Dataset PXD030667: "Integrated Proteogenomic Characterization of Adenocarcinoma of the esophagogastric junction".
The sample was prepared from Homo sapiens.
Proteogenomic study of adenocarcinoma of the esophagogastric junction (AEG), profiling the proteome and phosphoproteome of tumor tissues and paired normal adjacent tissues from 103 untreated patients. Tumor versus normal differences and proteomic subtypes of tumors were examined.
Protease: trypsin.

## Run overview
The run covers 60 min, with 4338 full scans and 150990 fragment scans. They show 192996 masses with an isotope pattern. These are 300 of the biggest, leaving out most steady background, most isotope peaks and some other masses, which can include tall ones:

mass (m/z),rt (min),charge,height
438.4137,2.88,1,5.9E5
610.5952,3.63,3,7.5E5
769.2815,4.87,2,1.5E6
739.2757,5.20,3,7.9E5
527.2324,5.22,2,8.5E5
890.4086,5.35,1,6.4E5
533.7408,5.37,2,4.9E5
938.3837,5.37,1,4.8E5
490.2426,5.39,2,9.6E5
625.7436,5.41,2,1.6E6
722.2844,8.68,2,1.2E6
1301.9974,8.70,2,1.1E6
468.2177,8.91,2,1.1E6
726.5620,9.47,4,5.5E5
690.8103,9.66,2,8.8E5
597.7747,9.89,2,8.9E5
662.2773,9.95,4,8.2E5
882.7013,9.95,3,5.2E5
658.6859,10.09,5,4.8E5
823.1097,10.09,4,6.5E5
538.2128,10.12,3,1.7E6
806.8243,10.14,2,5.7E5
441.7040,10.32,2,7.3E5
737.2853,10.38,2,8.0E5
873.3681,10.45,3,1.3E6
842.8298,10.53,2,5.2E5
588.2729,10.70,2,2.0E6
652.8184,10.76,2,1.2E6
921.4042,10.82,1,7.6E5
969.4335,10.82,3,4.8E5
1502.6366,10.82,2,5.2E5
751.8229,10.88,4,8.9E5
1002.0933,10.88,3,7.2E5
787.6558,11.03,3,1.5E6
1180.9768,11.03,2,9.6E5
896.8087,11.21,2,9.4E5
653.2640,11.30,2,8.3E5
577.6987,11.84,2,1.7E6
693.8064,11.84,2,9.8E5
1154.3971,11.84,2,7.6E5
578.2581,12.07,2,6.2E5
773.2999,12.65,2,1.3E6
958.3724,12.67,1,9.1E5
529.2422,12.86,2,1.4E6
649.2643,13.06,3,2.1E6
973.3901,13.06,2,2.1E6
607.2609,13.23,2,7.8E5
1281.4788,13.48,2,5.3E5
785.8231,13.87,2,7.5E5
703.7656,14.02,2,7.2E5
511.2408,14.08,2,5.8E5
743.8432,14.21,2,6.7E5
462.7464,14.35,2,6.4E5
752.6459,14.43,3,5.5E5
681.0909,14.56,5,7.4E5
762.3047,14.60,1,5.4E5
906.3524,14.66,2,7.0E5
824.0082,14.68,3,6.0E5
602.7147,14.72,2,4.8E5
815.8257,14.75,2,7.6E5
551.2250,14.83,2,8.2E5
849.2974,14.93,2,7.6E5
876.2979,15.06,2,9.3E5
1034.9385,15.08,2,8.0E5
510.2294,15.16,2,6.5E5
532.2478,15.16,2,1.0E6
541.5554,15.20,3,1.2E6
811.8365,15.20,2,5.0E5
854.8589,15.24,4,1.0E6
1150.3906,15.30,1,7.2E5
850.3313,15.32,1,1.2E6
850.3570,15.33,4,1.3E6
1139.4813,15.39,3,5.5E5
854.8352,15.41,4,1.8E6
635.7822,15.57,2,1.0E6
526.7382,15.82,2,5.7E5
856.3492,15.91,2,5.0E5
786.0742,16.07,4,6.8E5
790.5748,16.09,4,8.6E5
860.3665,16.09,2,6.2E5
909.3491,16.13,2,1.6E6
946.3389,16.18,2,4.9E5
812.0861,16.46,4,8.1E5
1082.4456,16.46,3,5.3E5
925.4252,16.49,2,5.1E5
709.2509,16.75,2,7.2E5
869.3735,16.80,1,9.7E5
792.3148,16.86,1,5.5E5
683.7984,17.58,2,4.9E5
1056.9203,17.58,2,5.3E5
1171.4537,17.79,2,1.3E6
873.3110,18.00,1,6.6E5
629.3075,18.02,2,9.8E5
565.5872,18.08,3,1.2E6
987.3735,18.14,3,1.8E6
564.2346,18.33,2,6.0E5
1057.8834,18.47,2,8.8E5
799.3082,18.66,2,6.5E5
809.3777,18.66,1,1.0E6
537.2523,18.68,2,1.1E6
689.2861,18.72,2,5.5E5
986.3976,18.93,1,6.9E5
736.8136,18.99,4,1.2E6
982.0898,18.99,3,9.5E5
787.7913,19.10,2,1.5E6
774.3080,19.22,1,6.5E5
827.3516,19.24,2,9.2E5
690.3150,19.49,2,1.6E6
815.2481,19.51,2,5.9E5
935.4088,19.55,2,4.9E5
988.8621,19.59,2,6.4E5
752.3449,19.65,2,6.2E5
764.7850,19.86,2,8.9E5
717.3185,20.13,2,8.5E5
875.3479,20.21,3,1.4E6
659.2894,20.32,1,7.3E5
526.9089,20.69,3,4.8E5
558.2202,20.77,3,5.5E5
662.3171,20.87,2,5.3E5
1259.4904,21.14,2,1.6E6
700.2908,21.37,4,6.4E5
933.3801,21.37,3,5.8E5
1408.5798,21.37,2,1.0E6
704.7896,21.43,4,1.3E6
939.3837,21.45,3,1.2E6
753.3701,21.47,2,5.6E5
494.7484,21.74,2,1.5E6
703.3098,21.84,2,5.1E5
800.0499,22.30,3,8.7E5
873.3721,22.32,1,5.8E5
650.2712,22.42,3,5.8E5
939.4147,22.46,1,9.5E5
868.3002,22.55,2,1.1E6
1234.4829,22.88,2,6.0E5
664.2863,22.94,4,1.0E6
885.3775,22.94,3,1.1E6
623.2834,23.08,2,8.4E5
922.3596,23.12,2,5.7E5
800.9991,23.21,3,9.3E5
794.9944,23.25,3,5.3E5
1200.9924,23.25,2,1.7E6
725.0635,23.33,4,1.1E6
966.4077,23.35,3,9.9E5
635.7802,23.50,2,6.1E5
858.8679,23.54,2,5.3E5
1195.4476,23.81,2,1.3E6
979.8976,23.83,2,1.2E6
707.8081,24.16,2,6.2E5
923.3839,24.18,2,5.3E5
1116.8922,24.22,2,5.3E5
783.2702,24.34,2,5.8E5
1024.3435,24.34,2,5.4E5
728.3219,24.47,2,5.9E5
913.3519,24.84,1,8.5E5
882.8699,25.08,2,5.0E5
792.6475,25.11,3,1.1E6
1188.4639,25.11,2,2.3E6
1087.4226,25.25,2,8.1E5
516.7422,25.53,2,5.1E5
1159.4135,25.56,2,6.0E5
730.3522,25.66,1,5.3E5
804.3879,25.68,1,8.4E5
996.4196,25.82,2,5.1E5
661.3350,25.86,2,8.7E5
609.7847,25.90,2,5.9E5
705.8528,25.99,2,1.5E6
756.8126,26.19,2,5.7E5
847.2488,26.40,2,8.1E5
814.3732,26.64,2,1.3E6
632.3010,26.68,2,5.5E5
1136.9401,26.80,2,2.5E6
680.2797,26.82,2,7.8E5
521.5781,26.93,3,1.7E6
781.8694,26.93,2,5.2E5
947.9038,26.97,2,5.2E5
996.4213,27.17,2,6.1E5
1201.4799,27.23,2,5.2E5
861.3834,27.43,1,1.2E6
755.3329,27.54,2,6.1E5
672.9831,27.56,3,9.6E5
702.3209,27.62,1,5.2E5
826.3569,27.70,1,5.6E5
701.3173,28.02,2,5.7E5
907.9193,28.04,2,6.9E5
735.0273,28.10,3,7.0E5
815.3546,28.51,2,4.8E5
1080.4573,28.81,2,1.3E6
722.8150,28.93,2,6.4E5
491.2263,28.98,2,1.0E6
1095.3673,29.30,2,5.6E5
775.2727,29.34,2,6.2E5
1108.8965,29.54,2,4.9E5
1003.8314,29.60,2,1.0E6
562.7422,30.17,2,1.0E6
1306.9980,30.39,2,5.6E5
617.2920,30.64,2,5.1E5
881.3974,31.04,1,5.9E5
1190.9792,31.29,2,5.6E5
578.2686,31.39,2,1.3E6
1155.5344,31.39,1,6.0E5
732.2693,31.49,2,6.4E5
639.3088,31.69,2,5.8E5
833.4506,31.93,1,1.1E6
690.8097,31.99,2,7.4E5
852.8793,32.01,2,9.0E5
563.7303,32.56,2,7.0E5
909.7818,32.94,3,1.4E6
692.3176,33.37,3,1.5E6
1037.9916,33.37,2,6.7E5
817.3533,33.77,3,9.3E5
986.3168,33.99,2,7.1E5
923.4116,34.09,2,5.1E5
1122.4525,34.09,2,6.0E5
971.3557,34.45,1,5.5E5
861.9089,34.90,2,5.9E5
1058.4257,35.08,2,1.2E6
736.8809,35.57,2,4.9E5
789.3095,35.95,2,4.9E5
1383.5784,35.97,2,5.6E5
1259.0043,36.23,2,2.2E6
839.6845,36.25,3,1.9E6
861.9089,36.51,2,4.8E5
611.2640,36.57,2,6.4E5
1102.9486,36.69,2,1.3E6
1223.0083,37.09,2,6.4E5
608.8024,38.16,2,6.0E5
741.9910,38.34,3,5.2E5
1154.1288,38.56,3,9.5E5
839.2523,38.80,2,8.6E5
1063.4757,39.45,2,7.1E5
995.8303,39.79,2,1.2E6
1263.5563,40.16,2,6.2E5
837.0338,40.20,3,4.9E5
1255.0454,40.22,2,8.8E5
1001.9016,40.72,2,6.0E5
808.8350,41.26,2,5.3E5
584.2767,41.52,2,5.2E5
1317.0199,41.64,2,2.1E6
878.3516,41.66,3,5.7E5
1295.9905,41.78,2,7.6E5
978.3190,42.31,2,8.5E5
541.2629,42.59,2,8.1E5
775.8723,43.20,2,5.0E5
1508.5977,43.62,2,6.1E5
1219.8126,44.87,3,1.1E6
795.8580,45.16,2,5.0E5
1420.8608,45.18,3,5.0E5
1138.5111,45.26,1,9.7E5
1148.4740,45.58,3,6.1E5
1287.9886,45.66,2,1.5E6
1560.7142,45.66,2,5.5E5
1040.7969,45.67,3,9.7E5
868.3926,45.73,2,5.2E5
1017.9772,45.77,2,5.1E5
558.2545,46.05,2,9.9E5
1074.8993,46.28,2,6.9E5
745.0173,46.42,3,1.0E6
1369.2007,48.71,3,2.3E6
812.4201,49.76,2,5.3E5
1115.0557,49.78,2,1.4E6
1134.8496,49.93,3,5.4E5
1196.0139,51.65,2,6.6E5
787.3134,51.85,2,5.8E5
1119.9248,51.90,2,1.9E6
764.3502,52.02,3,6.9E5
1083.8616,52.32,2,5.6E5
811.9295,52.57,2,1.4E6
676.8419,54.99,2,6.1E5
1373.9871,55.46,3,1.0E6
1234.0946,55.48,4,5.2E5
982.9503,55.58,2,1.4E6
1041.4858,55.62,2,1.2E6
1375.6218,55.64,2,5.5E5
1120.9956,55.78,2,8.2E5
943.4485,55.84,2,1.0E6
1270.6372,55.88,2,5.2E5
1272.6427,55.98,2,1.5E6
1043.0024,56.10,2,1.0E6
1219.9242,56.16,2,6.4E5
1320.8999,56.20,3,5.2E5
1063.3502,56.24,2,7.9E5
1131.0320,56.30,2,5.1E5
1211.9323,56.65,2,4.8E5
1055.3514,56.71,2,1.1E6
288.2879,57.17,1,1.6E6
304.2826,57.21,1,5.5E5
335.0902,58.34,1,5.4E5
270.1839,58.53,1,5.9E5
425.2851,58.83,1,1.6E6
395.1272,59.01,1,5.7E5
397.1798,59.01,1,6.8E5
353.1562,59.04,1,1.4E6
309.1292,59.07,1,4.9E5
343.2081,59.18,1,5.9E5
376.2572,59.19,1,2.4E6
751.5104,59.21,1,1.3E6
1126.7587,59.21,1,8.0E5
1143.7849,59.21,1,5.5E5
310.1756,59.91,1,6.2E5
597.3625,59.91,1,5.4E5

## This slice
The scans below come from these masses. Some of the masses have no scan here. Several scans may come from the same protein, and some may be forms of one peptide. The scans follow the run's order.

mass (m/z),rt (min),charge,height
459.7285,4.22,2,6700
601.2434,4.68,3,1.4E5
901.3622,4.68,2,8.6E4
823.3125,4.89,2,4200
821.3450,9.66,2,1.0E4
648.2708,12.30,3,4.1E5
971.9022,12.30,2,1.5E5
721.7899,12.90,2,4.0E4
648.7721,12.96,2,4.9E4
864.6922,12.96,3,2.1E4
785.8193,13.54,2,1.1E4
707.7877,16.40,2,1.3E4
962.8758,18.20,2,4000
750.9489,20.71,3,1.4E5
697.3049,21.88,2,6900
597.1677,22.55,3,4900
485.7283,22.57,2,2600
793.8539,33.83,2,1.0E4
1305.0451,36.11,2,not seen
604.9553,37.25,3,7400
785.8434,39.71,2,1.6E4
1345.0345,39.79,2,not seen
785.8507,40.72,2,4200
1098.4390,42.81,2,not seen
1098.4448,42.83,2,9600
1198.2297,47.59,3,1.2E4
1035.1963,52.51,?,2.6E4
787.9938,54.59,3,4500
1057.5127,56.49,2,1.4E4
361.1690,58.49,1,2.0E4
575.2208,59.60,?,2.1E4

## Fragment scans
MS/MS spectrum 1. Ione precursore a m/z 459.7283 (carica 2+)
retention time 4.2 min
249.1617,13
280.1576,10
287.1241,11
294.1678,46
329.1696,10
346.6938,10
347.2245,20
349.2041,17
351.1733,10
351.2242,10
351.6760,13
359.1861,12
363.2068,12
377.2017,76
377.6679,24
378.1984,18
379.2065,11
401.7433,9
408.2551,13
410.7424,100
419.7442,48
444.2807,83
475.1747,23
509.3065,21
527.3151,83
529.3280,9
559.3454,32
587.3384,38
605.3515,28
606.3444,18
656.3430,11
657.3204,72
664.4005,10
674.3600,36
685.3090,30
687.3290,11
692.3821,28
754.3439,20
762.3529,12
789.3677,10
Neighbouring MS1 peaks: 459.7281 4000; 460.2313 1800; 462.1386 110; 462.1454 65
Fragment assignments:
y3 +LSK: 347.2245
y4 +P: 444.2807
y6 +HT(ph): 762.3529
b2 +RH: 294.1678
b3 +T(ph): 475.1747
b5 +PL: 685.3090
y5-H3PO4: 527.3151
b3-H3PO4: 377.2017
b5-H3PO4: 587.3384
b6-H3PO4: 674.3600
b6-H2O: 754.3439
b6-H2O(2+): 377.6679
a5: 657.3204
precursor-H3PO4(2+): 410.7424
Best candidate: RHT(ph)PLSK (prob. 0.99)
Protein: Small ubiquitin-related modifier 3 (SUMO3, P55854) (or a close relative)

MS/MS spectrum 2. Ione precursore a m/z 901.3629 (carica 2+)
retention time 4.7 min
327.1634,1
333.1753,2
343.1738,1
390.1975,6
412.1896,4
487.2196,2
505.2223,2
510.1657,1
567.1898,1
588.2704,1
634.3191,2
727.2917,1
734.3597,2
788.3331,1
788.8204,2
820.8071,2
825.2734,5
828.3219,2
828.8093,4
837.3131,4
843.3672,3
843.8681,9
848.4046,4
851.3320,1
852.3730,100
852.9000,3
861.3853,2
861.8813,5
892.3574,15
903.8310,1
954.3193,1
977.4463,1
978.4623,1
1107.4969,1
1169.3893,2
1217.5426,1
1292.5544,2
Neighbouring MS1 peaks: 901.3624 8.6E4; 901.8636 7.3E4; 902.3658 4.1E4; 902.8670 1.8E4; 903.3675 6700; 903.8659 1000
Fragment assignments:
y3 +GEK: 333.1753
y4 +G: 390.1975
y5 +N(deam): 505.2223
y7 +TK: 734.3597
y8 +N: 848.4046
y9 +E: 977.4463
y12 +GEE: 1292.5544
b3 +RAD: 343.1738
b4 +S(ph): 510.1657
b5 +G: 567.1898
b7 +EE: 825.2734
b8 +E: 954.3193
b10 +NT: 1169.3893
b15(2+): 828.3219
y5-H2O: 487.2196
y11-H2O: 1217.5426
b4-H3PO4: 412.1896
b7-H3PO4: 727.2917
precursor-H3PO4(2+): 852.3730
precursor-H2O(2+): 892.3574
Best candidate: RADS(ph)GEEENTKN(deam)GGEK (prob. 0.90)
Protein: Protein PBDC1 (PBDC1, Q9BVG4)

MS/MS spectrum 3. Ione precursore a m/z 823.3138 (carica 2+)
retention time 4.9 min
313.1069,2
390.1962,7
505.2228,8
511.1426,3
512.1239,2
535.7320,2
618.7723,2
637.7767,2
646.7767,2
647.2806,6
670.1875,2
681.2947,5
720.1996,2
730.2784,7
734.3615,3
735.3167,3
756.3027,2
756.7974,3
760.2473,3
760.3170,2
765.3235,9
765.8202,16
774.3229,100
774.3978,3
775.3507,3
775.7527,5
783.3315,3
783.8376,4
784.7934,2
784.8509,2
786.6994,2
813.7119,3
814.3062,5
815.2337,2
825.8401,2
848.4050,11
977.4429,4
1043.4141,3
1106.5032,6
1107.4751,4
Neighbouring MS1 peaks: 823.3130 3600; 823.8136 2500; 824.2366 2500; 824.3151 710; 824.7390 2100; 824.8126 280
Relative to scan 2, the neutral mass is about 156.10 Da lighter. Shared peaks include that scan's y4, y5, y7, y8 and y9.
Fragment assignments:
y4: 390.1962
y5 +N(deam): 505.2228
y7 +TK: 734.3615
y8 +N: 848.4050
y9 +E: 977.4429
y12(2+) +GEE: 646.7767
y13(2+) +S(ph): 730.2784
y12-H2O(2+): 637.7767
y13-H3PO4(2+): 681.2947
b10-H3PO4: 1043.4141
precursor-H3PO4(2+): 774.3229
precursor-H2O(2+): 814.3062
Best candidate: ADS(ph)GEEENTKN(deam)GGEK (prob. 0.75)
Protein: Protein PBDC1 (PBDC1, Q9BVG4), if the peptide is right

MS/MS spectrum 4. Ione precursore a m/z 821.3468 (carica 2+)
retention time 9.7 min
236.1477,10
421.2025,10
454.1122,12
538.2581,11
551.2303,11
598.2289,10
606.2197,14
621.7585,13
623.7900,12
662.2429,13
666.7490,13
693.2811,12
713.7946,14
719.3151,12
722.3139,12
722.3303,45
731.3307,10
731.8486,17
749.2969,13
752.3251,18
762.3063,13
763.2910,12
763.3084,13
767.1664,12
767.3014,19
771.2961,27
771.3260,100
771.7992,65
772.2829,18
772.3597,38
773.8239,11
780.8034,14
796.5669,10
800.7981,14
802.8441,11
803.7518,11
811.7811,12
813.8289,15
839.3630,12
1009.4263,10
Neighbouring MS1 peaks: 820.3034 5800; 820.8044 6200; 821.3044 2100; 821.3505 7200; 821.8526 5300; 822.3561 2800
Fragment assignments:
y13(2+): 693.2811
b5-H3PO4: 538.2581
precursor-H3PO4(2+): 772.3597
Best candidate: KQPDS(ph)PAGSTTSEEK (prob. 0.50)
Protein: Teashirt homolog 1 (TSHZ1, Q6ZSZ6), if the peptide is right

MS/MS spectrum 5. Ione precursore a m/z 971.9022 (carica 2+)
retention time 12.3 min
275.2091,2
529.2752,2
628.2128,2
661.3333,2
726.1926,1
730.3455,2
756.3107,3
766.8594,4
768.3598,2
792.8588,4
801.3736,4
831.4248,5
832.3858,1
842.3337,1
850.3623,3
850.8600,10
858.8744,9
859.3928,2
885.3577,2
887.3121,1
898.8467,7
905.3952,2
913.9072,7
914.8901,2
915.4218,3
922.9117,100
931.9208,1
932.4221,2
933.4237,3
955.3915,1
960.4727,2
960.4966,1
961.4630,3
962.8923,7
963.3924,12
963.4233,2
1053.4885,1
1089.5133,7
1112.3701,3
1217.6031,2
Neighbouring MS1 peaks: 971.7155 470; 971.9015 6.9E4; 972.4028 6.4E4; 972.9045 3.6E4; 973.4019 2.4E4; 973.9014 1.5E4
Fragment assignments:
y7: 831.4248
y8 +E: 960.4727
y9 +E: 1089.5133
y10 +K: 1217.6031
y13(2+) +GEE: 766.8594
y14(2+) +S(ph): 850.3623
b7: 726.1926
b10 +KEE: 1112.3701
b16(2+): 898.8467
y4-H2O: 529.2752
y14-H3PO4(2+): 801.3736
y15-H3PO4(2+): 858.8744
b7-H3PO4: 628.2128
b8-H3PO4: 756.3107
b9-H3PO4: 885.3577
precursor-H3PO4(2+): 922.9117
precursor-H2O(2+): 962.8923
precursor-NH3(2+): 963.3924
Best candidate: GADS(ph)GEEKEEGINREDK (prob. 0.99)
Protein: Protein PBDC1 (PBDC1, Q9BVG4)

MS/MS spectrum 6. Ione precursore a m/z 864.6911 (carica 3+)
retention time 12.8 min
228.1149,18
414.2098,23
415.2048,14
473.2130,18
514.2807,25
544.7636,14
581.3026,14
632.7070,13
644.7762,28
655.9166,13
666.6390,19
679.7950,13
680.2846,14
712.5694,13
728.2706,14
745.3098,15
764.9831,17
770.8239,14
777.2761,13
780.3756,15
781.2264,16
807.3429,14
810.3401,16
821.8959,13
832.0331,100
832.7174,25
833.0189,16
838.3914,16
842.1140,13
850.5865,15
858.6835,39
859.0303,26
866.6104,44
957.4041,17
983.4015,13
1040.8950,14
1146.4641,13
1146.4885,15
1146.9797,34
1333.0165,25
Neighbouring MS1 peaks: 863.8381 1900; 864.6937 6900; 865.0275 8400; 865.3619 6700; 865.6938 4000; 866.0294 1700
Fragment assignments: no assignments
Best candidate: no peptide assigned

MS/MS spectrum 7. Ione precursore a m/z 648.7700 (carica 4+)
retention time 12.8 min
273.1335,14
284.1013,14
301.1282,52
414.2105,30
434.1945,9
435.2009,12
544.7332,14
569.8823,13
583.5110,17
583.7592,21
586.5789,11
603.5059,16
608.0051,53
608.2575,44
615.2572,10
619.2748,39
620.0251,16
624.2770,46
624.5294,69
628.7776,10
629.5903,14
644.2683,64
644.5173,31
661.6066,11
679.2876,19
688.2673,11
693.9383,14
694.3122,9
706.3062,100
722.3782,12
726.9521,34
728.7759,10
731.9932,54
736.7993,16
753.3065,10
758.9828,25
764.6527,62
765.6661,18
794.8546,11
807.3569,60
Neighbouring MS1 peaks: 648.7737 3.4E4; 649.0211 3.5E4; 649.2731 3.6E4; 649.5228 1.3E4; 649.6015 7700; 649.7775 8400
Fragment assignments: no assignments
Best candidate: unknown

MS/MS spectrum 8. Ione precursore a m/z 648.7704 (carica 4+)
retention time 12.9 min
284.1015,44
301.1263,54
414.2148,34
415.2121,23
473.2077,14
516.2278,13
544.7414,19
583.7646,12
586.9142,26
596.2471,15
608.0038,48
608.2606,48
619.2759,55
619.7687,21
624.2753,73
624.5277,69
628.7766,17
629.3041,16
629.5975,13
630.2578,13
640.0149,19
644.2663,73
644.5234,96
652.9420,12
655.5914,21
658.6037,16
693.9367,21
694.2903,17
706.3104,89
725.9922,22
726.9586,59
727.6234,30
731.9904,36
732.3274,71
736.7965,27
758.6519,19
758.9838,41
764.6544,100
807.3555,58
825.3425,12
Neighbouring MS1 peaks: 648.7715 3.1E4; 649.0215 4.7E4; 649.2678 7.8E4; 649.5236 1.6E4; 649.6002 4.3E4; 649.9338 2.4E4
Fragment assignments: no assignments
Best candidate: unassigned

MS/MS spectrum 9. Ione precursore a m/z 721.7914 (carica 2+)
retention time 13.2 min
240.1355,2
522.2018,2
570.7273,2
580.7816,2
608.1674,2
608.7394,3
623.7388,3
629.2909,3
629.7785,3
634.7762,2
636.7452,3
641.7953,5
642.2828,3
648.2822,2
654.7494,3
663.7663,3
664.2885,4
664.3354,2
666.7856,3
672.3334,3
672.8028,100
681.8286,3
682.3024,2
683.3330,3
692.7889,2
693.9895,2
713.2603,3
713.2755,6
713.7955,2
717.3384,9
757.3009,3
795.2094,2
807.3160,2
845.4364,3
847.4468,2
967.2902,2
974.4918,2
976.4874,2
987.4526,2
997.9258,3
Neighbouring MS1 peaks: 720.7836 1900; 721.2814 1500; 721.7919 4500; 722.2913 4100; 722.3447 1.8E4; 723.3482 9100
Fragment assignments:
y6: 717.3384
y7 +K: 845.4364
y8 +E: 974.4918
y10(2+) +GE: 580.7816
y11(2+) +S(ph): 664.2885
b7-H3PO4: 757.3009
b8-NH3: 967.2902
precursor-H3PO4(2+): 672.8028
precursor-NH3(2+): 713.2755
Best candidate: DS(ph)GEEKEEGINR (prob. 0.99)
Protein: Protein PBDC1 (PBDC1, Q9BVG4)

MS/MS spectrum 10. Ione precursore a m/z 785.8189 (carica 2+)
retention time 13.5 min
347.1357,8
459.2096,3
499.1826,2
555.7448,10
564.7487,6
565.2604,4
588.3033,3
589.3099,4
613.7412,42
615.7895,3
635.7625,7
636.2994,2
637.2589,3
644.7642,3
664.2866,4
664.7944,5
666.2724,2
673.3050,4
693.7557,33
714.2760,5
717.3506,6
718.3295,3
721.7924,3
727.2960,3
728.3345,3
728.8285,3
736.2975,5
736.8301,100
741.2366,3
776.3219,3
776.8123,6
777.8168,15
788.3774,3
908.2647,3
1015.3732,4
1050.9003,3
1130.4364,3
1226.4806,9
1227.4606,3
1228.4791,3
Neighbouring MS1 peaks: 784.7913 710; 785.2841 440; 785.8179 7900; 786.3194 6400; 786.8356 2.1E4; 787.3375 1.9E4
Against scan 5, the neutral mass is about 372.17 Da lighter. Moved by the same mass, divided by the ion's charge: scan 5's y8 to 588.3033 (y5 here), y9 to 717.3506 (y6 here), y14(2+) to 664.2866 (y11(2+) here).
Fragment assignments:
y5: 588.3033
y6 +E: 717.3506
y11(2+): 664.2866
y12(2+) +D: 721.7924
b6-H3PO4: 499.1826
precursor-H3PO4(2+): 736.8301
precursor-H2O(2+): 776.8123
y11(2+) M+1: 664.7944
Best candidate: GADS(ph)GEEKEEGINR (prob. 0.90)
Protein: Protein PBDC1 (PBDC1, Q9BVG4)

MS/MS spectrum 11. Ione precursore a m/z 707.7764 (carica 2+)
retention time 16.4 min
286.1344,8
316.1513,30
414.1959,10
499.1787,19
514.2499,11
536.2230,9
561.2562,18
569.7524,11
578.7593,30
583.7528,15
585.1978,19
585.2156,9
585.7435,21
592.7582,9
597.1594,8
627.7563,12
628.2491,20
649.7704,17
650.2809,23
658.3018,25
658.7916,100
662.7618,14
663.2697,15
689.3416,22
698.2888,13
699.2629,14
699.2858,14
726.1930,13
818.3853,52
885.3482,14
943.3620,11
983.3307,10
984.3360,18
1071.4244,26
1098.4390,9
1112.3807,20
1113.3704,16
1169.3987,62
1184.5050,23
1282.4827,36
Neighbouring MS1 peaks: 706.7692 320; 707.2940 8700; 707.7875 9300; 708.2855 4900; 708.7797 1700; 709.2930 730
Relative to scan 5, this peptide measures about 528.25 Da lighter. Shared peaks include scan 5's b7 and b10. Shifted by that mass: that scan's y9 to 561.2562 (y5 here), y10 to 689.3416 (y6 here).
Fragment assignments:
y5: 561.2562
y6 +K: 689.3416
y7 +E: 818.3853
b6: 597.1594
b7 +E: 726.1930
b9 +KE: 983.3307
b10 +E: 1112.3807
b11 +G: 1169.3987
b11(2+): 585.1978
b12 +I: 1282.4827
y3-NH3: 286.1344
y4-H2O: 414.1959
b6-H3PO4: 499.1787
b9-H3PO4: 885.3482
b11-H3PO4: 1071.4244
b11-H3PO4(2+): 536.2230
b12-H3PO4: 1184.5050
b12-H3PO4(2+): 592.7582
precursor-H3PO4(2+): 658.7916
precursor-NH3(2+): 699.2629
Best candidate: GADS(ph)GEEKEEGIN (prob. 0.99)
Protein: Protein PBDC1 (PBDC1, Q9BVG4)

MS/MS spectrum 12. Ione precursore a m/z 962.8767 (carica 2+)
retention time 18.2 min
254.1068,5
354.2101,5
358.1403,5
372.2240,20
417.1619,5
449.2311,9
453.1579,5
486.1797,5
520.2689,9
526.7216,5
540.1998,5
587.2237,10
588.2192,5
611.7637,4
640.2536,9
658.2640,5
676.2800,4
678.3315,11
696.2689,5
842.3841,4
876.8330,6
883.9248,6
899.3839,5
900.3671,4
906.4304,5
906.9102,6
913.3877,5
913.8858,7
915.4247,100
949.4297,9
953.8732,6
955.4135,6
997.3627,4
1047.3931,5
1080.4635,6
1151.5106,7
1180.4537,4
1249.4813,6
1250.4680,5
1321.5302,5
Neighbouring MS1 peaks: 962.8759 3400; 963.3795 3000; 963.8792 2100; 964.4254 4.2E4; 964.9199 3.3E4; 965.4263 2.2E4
Fragment assignments:
y5: 449.2311
y6 +A: 520.2689
y8 +SA: 678.3315
y11 +S(ph)SD: 1047.3931
y13 +AM: 1249.4813
y18(2+): 876.8330
b4: 417.1619
b7 +STA: 676.2800
y11-H3PO4: 949.4297
y12-H3PO4: 1080.4635
y13-H3PO4: 1151.5106
y14-H3PO4(2+): 611.7637
b5-H2O: 486.1797
b6-H2O: 587.2237
b7-H2O: 658.2640
precursor-H3PO4(2+): 913.8858
precursor-H2O(2+): 953.8732
Best candidate: TAEDSTAAMS(ph)SDSAAGSSAK (prob. 0.50); else TAEDSTAAMSS(ph)DSAAGSSAK (prob. 0.35); else TAEDSTAAMSSDS(ph)AAGSSAK (prob. 0.05)
Protein: RNA-binding protein 47 (RBM47, A0AV96)

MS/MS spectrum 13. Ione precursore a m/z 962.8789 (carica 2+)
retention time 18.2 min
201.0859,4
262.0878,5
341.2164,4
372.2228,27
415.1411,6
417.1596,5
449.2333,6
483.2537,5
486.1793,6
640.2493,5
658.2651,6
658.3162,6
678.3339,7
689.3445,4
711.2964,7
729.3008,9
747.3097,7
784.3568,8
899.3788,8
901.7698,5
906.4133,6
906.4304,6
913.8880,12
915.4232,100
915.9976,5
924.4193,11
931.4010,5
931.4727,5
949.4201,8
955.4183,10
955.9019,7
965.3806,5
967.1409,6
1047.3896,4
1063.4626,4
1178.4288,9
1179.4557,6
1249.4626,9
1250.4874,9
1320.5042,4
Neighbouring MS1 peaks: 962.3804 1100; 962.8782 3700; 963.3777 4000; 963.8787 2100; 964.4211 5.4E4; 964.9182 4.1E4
Fragment assignments:
y5: 449.2333
y8 +SAA: 678.3339
y11 +SS(ph)D: 1047.3896
y12 +M: 1178.4288
y13 +A: 1249.4626
y14 +A: 1320.5042
b4: 417.1596
b8: 747.3097
b10 +MS: 965.3806
y11-H3PO4: 949.4201
b5-H2O: 486.1793
b7-H2O: 658.2651
b8-H2O: 729.3008
precursor-H3PO4(2+): 913.8880
Best candidate: TAEDSTAAMSS(ph)DSAAGSSAK (prob. 0.55); else TAEDSTAAMS(ph)SDSAAGSSAK (prob. 0.30); else TAEDSTAAMSSDS(ph)AAGSSAK (prob. 0.05)
Protein: RNA-binding protein 47 (RBM47, A0AV96)

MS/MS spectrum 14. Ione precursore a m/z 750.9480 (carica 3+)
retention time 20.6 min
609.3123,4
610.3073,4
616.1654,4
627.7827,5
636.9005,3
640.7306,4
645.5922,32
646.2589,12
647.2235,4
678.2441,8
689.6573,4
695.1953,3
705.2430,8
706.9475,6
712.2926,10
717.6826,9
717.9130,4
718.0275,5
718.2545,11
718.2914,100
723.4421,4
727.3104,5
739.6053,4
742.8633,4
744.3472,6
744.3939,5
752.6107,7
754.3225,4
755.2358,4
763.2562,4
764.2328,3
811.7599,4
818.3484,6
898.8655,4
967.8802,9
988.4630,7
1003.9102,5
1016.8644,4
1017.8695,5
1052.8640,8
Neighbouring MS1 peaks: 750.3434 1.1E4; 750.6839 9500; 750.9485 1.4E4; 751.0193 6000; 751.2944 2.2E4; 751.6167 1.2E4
Fragment assignments: no assignments
Best candidate: no reliable match

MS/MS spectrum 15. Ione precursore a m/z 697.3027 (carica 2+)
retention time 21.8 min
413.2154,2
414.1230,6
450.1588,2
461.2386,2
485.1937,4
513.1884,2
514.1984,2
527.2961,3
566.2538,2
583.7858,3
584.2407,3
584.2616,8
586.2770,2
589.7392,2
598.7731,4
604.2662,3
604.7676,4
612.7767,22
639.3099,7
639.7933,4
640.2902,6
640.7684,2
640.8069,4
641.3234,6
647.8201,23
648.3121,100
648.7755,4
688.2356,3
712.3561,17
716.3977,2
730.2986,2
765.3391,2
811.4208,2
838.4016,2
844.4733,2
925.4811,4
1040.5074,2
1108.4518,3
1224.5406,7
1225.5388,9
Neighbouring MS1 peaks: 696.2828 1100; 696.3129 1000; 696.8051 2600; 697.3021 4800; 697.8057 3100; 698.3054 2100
Fragment assignments:
y3 +HEK: 413.2154
y5 +DL: 641.3234
y6 +A: 712.3561
y7 +V: 811.4208
y8 +N: 925.4811
y9 +D: 1040.5074
y11-H3PO4(2+): 598.7731
b5-H3PO4: 485.1937
b6-H3PO4: 584.2616
precursor-H3PO4(2+): 648.3121
Best candidate: VS(ph)SDNVADLHEK (prob. 0.60); else VSS(ph)DNVADLHEK (prob. 0.40)
Protein: Proteasome subunit beta type-5 (PSMB5, P28074)

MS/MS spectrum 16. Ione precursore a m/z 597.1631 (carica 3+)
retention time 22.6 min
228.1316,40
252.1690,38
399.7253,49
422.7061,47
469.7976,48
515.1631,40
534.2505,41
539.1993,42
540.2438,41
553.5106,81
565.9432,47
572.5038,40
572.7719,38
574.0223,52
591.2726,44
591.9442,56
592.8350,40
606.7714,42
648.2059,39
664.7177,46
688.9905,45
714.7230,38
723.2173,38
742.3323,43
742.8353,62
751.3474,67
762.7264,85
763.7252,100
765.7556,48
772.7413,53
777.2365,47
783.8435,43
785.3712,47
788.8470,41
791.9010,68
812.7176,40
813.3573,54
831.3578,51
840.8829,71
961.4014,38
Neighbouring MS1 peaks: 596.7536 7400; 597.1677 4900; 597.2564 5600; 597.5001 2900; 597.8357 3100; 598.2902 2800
Fragment assignments: no assignments
Best candidate: unknown

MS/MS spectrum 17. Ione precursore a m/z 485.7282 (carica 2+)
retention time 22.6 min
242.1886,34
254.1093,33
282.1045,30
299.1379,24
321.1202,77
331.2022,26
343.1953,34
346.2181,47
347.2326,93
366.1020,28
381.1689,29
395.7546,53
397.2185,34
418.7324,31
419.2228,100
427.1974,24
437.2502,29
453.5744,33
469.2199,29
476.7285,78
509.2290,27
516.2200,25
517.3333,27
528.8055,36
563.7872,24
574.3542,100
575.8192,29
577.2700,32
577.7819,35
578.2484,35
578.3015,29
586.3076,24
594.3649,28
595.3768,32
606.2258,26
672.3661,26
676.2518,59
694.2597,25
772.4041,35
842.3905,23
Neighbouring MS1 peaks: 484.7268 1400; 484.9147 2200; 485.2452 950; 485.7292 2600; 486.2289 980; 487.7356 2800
Fragment assignments:
y3 +SLK: 347.2326
y5 +AV: 517.3333
y6 +G: 574.3542
y8 +S(ph)T: 842.3905
y2-H2O: 242.1886
b3-H3PO4: 299.1379
b5-H3PO4: 427.1974
b6-H2O: 606.2258
precursor-H2O(2+): 476.7285
Best candidate: QS(ph)TGAVSLK (prob. 0.90); else QST(ph)GAVSLK (prob. 0.10)
Protein: CDK5 and ABL1 enzyme substrate 1 (CABLES1, Q8TDN4)

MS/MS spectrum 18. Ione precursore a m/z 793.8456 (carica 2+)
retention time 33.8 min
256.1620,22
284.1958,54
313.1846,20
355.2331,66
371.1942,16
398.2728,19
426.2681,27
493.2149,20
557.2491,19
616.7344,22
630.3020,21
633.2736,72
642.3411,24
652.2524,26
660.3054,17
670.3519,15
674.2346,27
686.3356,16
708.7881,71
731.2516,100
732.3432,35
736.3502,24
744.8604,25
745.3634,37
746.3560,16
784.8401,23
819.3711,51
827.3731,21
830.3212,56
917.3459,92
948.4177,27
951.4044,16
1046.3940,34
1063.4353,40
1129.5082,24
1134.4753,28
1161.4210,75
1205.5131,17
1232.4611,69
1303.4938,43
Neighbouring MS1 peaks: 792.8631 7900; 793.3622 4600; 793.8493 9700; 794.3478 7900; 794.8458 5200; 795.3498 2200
Fragment assignments:
y4: 493.2149
y5 +T(ph): 674.2346
y6 +G: 731.2516
y7 +V: 830.3212
y8 +S: 917.3459
y9 +E: 1046.3940
y10 +D: 1161.4210
y11 +A: 1232.4611
y11(2+): 616.7344
y12 +A: 1303.4938
y12(2+): 652.2524
y13(2+) +L: 708.7881
b3 +GIL: 284.1958
b4 +A: 355.2331
b5 +A: 426.2681
y6-H3PO4: 633.2736
y7-H3PO4: 732.3432
y8-H3PO4: 819.3711
y9-H3PO4: 948.4177
y10-H3PO4: 1063.4353
y11-H3PO4: 1134.4753
y12-H3PO4: 1205.5131
a5: 398.2728
precursor-H3PO4(2+): 744.8604
precursor-H2O(2+): 784.8401
int LAAD: 371.1942
precursor-H3PO4(2+) M+1: 745.3634
Best candidate: GILAADESVGT(ph)M(ox)GNR (prob. 0.99)
Protein: Fructose-bisphosphate aldolase B (ALDOB, P05062)

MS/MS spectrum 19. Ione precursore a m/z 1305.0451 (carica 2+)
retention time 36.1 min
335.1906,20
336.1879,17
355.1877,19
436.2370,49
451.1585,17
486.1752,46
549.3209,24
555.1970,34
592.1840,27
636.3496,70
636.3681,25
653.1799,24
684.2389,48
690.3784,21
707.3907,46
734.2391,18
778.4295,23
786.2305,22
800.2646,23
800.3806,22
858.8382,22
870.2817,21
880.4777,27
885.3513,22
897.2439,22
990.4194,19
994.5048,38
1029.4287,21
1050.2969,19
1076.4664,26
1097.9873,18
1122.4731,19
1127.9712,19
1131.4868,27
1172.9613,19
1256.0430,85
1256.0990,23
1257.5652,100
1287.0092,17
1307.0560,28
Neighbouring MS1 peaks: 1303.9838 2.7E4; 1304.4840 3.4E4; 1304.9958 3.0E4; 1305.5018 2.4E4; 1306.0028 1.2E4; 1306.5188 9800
Fragment assignments:
y3 +STK: 335.1906
y4 +T: 436.2370
y5 +L: 549.3209
y6 +S: 636.3496
y7 +A: 707.3907
y8 +A: 778.4295
y10 +DT: 994.5048
b4: 486.1752
b5 +S(ph): 653.1799
b7 +ED: 897.2439
y22-NH3(2+): 1122.4731
b5-H3PO4: 555.1970
b6-H3PO4: 684.2389
precursor-H3PO4(2+): 1256.0430
Best candidate: C(cam)STHS(ph)EDSTGTATSLDTAASLTSTK (prob. 0.75)
Protein: GRIP and coiled-coil domain-containing protein 1 (GCC1, Q96CN9), if the peptide is right

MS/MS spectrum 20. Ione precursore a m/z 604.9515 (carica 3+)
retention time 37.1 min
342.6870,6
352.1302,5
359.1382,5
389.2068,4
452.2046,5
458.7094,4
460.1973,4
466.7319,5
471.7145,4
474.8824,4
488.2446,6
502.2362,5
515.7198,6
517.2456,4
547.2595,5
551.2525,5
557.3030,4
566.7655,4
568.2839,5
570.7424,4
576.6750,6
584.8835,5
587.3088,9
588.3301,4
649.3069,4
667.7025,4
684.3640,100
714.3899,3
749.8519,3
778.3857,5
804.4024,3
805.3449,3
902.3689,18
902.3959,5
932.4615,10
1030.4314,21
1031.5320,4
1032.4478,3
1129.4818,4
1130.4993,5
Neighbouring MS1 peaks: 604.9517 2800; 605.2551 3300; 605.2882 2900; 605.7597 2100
Fragment assignments:
y8: 1030.4314
y8(2+): 515.7198
y9 +V: 1129.4818
b5: 488.2446
b6 +V: 587.3088
b7 +P: 684.3640
y8-H3PO4: 932.4615
y8-H3PO4(2+): 466.7319
y9-H3PO4: 1031.5320
Best candidate: LGTDTVPVC(cam)FS(ph)PANVR (prob. 0.90)
Protein: Leucine-rich repeat-containing protein 15 (LRRC15, Q8TF66)

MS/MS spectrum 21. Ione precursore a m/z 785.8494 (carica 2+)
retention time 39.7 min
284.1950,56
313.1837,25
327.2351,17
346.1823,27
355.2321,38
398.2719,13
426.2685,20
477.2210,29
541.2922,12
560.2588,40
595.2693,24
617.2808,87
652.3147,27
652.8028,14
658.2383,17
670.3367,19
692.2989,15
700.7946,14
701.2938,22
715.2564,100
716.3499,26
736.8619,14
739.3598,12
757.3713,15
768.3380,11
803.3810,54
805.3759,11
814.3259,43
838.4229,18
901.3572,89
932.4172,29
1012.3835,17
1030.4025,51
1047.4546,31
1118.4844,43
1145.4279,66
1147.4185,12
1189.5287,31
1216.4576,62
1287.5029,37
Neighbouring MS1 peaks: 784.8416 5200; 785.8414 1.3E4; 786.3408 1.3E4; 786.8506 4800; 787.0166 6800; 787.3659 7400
Relative to scan 18, the neutral mass is about 15.99 Da lighter. Shared peaks include scan 18's b3, b4 and b5. Shifted by that mass: scan 18's y4 to 477.2210, y5 to 658.2383, y6 to 715.2564, y7 to 814.3259, y8 to 901.3572.
Fragment assignments:
y3 +GNR: 346.1823
y4 +M: 477.2210
y5 +T(ph): 658.2383
y6 +G: 715.2564
y7 +V: 814.3259
y8 +S: 901.3572
y9 +E: 1030.4025
y10 +D: 1145.4279
y11 +A: 1216.4576
y12 +A: 1287.5029
y13(2+) +L: 700.7946
b3 +GIL: 284.1950
b4 +A: 355.2321
b5 +A: 426.2685
b6 +D: 541.2922
b7 +E: 670.3367
b8 +S: 757.3713
y5-H3PO4: 560.2588
y6-H3PO4: 617.2808
y7-H3PO4: 716.3499
y8-H3PO4: 803.3810
y9-H3PO4: 932.4172
y9-H2O: 1012.3835
y10-H3PO4: 1047.4546
y11-H3PO4: 1118.4844
y12-H3PO4: 1189.5287
y12-H3PO4(2+): 595.2693
b8-H2O: 739.3598
b9-H2O: 838.4229
a4: 327.2351
a5: 398.2719
precursor-H3PO4(2+): 736.8619
y13(2+) M+1: 701.2938
Best candidate: GILAADESVGT(ph)MGNR (prob. 0.99)
Protein: Fructose-bisphosphate aldolase B (ALDOB, P05062)

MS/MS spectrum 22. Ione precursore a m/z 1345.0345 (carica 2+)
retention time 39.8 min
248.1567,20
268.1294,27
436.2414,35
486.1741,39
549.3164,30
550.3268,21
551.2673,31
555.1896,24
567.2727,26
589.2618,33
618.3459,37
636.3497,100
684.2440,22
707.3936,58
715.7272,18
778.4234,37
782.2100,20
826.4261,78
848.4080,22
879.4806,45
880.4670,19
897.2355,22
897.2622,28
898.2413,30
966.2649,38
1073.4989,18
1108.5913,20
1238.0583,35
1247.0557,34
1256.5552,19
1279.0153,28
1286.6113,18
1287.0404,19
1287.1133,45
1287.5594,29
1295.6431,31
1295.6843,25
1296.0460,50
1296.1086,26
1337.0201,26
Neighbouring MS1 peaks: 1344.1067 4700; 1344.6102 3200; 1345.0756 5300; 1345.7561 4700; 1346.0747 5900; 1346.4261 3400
Fragment assignments:
y2 +TK: 248.1567
y4 +TS: 436.2414
y5 +L: 549.3164
y6 +S: 636.3497
y7 +A: 707.3936
y8 +A: 778.4234
y9 +T: 879.4806
y13: 1295.6843
b4: 486.1741
b6 +S(ph)E: 782.2100
b7 +D: 897.2355
y6-H2O: 618.3459
b5-H3PO4: 555.1896
b6-H3PO4: 684.2440
b8-H3PO4: 966.2649
precursor-H3PO4(2+): 1296.0460
Best candidate: C(cam)STHS(ph)EDS(ph)TGTATSLDTAASLTSTK (prob. 0.55); else C(cam)STHS(ph)EDSTGT(ph)ATSLDTAASLTSTK (prob. 0.10); else C(cam)STHS(ph)EDST(ph)GTATSLDTAASLTSTK (prob. 0.10); else C(cam)S(ph)THSEDS(ph)TGTATSLDTAASLTSTK (prob. 0.05)
Protein: GRIP and coiled-coil domain-containing protein 1 (GCC1, Q96CN9), if the peptide is right

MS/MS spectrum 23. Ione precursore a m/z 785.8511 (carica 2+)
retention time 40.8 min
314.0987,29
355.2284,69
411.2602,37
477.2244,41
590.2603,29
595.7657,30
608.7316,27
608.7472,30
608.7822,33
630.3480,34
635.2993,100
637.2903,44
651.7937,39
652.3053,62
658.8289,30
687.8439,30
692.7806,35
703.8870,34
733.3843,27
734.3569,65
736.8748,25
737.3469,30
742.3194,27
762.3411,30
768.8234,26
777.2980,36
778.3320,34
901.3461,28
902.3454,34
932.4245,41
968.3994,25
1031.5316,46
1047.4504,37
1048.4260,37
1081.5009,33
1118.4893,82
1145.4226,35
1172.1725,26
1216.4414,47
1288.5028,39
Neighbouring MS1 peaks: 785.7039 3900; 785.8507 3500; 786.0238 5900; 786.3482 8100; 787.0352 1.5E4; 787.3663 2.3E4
The same precursor as scan 21. A modification may sit on another residue here, which would move the fragments between the two sites. Shared peaks include that scan's b4, y4, y8, y10 and y11.
Fragment assignments:
y4: 477.2244
y6 +GT: 635.2993
y7 +V: 734.3569
y8 +S(ph): 901.3461
y10 +DE: 1145.4226
y11 +A: 1216.4414
y11(2+): 608.7316
b4: 355.2284
y9-H3PO4: 932.4245
y10-H3PO4: 1047.4504
y11-H3PO4: 1118.4893
y13-H3PO4(2+): 651.7937
precursor-H3PO4(2+): 736.8748
Best candidate: GILAADES(ph)VGTMGNR (prob. 0.99)
Protein: Fructose-bisphosphate aldolase B (ALDOB, P05062)

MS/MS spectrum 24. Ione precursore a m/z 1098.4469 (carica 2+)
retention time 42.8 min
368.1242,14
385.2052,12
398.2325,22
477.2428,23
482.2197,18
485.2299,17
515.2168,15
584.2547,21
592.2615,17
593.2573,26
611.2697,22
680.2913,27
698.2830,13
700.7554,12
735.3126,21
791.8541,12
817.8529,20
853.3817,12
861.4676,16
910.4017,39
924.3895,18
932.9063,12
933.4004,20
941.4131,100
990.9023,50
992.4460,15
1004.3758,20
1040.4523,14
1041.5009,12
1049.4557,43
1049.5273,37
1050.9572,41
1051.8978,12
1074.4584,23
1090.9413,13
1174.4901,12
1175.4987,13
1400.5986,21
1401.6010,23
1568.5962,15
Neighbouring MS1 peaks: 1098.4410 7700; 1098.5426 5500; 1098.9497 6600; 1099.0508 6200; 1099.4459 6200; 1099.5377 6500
Fragment assignments:
y4: 477.2428
y5 +D: 592.2615
y7 +NF: 853.3817
y8 +G: 910.4017
y10 +TY: 1174.4901
y12 +PE: 1400.5986
y13-H3PO4(2+): 735.3126
y14-H3PO4(2+): 791.8541
y17-H3PO4(2+): 941.4131
b6-H2O: 611.2697
b9-H3PO4: 924.3895
b9-H2O: 1004.3758
precursor-H3PO4(2+): 1049.4557
y10 M+1: 1175.4987
y12 M+1: 1401.6010
Best candidate: DTPDSLS(ph)PETYGNFDSQSR (prob. 0.98)
Protein: Protein Hook homolog 2 (HOOK2, Q96ED9)

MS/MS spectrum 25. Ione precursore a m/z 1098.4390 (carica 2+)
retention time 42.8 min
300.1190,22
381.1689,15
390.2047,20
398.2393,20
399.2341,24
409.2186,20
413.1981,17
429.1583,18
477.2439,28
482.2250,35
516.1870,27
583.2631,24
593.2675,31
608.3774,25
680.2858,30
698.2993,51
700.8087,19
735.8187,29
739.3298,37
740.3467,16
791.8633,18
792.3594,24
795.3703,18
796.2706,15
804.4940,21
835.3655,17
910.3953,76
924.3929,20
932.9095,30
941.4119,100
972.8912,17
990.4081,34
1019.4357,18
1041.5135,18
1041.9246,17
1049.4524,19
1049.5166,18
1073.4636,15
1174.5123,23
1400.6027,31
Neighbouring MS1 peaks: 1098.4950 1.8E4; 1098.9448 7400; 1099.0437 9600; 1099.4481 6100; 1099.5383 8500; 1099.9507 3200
Same precursor as scan 24 and at about the same time. Shared peaks include scan 24's y4, y8, y10 and y12.
Fragment assignments:
y3 +QSR: 390.2047
y4 +S: 477.2439
y6 +FD: 739.3298
y8 +GN: 910.3953
y9 +Y: 1073.4636
y10 +T: 1174.5123
y12 +PE: 1400.6027
y12(2+): 700.8087
y17(2+): 990.4081
b4: 429.1583
b5 +S: 516.1870
b7 +LS(ph): 796.2706
y7-H2O: 835.3655
y14-H3PO4(2+): 791.8633
y17-H3PO4(2+): 941.4119
b7-H3PO4: 698.2993
b9-H3PO4: 924.3929
precursor-H3PO4(2+): 1049.4524
int PDS: 300.1190
int PDSL: 413.1981
y14-H3PO4(2+) M+1: 792.3594
Best candidate: DTPDSLS(ph)PETYGNFDSQSR (prob. 0.95)
Protein: Protein Hook homolog 2 (HOOK2, Q96ED9)

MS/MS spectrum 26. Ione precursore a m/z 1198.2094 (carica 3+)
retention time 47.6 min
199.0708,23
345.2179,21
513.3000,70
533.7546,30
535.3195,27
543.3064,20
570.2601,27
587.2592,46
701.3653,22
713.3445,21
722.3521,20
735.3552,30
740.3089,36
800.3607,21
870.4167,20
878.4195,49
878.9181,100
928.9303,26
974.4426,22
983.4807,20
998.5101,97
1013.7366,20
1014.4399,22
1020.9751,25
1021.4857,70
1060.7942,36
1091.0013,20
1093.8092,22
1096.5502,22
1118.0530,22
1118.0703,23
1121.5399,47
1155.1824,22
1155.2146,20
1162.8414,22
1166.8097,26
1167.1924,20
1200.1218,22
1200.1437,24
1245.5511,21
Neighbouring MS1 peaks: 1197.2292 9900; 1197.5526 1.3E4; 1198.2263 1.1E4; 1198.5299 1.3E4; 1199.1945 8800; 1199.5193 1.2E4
Fragment assignments:
y3 +TPK: 345.2179
y5 +PA: 513.3000
y10: 998.5101
y14(2+): 722.3521
y17(2+) +PQS: 878.4195
y18(2+) +T: 928.9303
y20(2+) +PS: 1020.9751
b5: 587.2592
y14-H2O(2+): 713.3445
b2-NH3: 199.0708
int PPLLN: 535.3195
y17(2+) M+1: 878.9181
Best candidate: SQEELS(ph)PS(ph)PPLLNPSTPQSTESQPTTGEPATPK (prob. 0.60); else S(ph)QEELS(ph)PSPPLLNPSTPQSTESQPTTGEPATPK (prob. 0.05); else SQEELSPS(ph)PPLLNPS(ph)TPQSTESQPTTGEPATPK (prob. 0.05)
Protein: MSL complex subunit 3 (MSL3, Q8N5Y2), if the peptide is right

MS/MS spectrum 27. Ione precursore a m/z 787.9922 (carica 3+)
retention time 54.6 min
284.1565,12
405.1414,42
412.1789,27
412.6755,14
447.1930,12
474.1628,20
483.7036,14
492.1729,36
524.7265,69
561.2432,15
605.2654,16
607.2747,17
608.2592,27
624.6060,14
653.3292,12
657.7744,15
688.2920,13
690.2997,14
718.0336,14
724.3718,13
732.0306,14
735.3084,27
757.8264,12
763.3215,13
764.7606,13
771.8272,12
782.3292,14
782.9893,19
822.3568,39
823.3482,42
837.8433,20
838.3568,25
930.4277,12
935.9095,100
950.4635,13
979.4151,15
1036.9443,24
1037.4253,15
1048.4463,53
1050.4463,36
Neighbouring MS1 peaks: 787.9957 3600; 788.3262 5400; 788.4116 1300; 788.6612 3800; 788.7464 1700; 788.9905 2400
Fragment assignments: no assignments
Best candidate: not identified

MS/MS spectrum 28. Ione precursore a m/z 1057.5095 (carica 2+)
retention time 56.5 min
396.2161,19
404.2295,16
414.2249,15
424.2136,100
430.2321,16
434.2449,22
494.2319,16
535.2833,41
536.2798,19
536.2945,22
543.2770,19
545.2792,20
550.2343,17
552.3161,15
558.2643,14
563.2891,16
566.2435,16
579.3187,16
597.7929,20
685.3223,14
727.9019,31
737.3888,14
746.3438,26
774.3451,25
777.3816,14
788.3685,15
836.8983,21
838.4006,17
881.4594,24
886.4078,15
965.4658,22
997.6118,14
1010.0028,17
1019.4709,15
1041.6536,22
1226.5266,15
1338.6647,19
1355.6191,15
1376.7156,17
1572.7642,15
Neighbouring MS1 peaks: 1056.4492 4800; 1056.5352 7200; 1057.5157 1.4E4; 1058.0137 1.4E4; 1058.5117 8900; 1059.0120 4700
Fragment assignments:
y7: 838.4006
b16-NH3(2+): 836.8983
Best candidate: LSMKEGDPAIYAERAGYDK (prob. 0.60); else PAGSSPLAGASPPSVMTASLC(cam)R (prob. 0.05)
Protein: Testin (TES, Q9UGI8), if the peptide is right

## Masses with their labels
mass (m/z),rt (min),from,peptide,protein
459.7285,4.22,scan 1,RHT(ph)PLSK,SUMO3 (or a close relative)
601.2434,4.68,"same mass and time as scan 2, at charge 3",RADS(ph)GEEENTKN(deam)GGEK,PBDC1
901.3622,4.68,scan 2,RADS(ph)GEEENTKN(deam)GGEK,PBDC1
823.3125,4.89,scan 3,ADS(ph)GEEENTKN(deam)GGEK (uncertain),"PBDC1, if the peptide is right"
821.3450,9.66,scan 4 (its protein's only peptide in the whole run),KQPDS(ph)PAGSTTSEEK (only a guess),"TSHZ1, if the peptide is right (rests on one peptide)"
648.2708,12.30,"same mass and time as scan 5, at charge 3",GADS(ph)GEEKEEGINREDK,PBDC1
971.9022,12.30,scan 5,GADS(ph)GEEKEEGINREDK,PBDC1
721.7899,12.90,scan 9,DS(ph)GEEKEEGINR,PBDC1
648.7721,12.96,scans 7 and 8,unassigned,-
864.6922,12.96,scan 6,unassigned,-
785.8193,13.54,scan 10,GADS(ph)GEEKEEGINR,PBDC1
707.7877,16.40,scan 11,GADS(ph)GEEKEEGIN,PBDC1
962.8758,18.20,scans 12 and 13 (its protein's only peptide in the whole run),TAEDSTAAMSS(ph)DSAAGSSAK (site uncertain),RBM47 (rests on one peptide)
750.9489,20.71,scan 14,unassigned,-
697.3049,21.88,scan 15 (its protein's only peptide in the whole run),VS(ph)SDNVADLHEK (site uncertain),PSMB5 (rests on one peptide)
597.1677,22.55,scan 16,unassigned,-
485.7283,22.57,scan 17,QS(ph)TGAVSLK (site uncertain),CABLES1
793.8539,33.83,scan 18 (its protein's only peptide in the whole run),GILAADESVGT(ph)M(ox)GNR,ALDOB (rests on one peptide)
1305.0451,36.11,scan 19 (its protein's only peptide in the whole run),C(cam)STHS(ph)EDSTGTATSLDTAASLTSTK (uncertain),"GCC1, if the peptide is right (rests on one peptide)"
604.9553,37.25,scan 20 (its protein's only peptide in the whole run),LGTDTVPVC(cam)FS(ph)PANVR,LRRC15 (rests on one peptide)
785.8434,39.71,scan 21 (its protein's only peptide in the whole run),GILAADESVGT(ph)MGNR,ALDOB (rests on one peptide)
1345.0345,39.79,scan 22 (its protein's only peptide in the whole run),C(cam)STHS(ph)EDS(ph)TGTATSLDTAASLTSTK (uncertain),"GCC1, if the peptide is right (rests on one peptide)"
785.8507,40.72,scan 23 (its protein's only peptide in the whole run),GILAADES(ph)VGTMGNR,ALDOB (rests on one peptide)
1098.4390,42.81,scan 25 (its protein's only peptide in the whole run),DTPDSLS(ph)PETYGNFDSQSR,HOOK2 (rests on one peptide)
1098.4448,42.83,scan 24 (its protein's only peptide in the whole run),DTPDSLS(ph)PETYGNFDSQSR,HOOK2 (rests on one peptide)
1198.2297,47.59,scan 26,SQEELS(ph)PS(ph)PPLLNPSTPQSTESQPTTGEPATPK (uncertain),"MSL3, if the peptide is right"
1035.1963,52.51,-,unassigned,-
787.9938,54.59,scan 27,unassigned,-
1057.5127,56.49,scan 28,LSMKEGDPAIYAERAGYDK (uncertain),"TES, if the peptide is right"
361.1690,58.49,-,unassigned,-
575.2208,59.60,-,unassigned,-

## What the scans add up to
- Scans 2, 5, 9, 10 and 11: 5 peptides of Protein PBDC1 (PBDC1, Q9BVG4). These scans cover residues 178-210 of its 233 residues. Scan 3 may belong here too.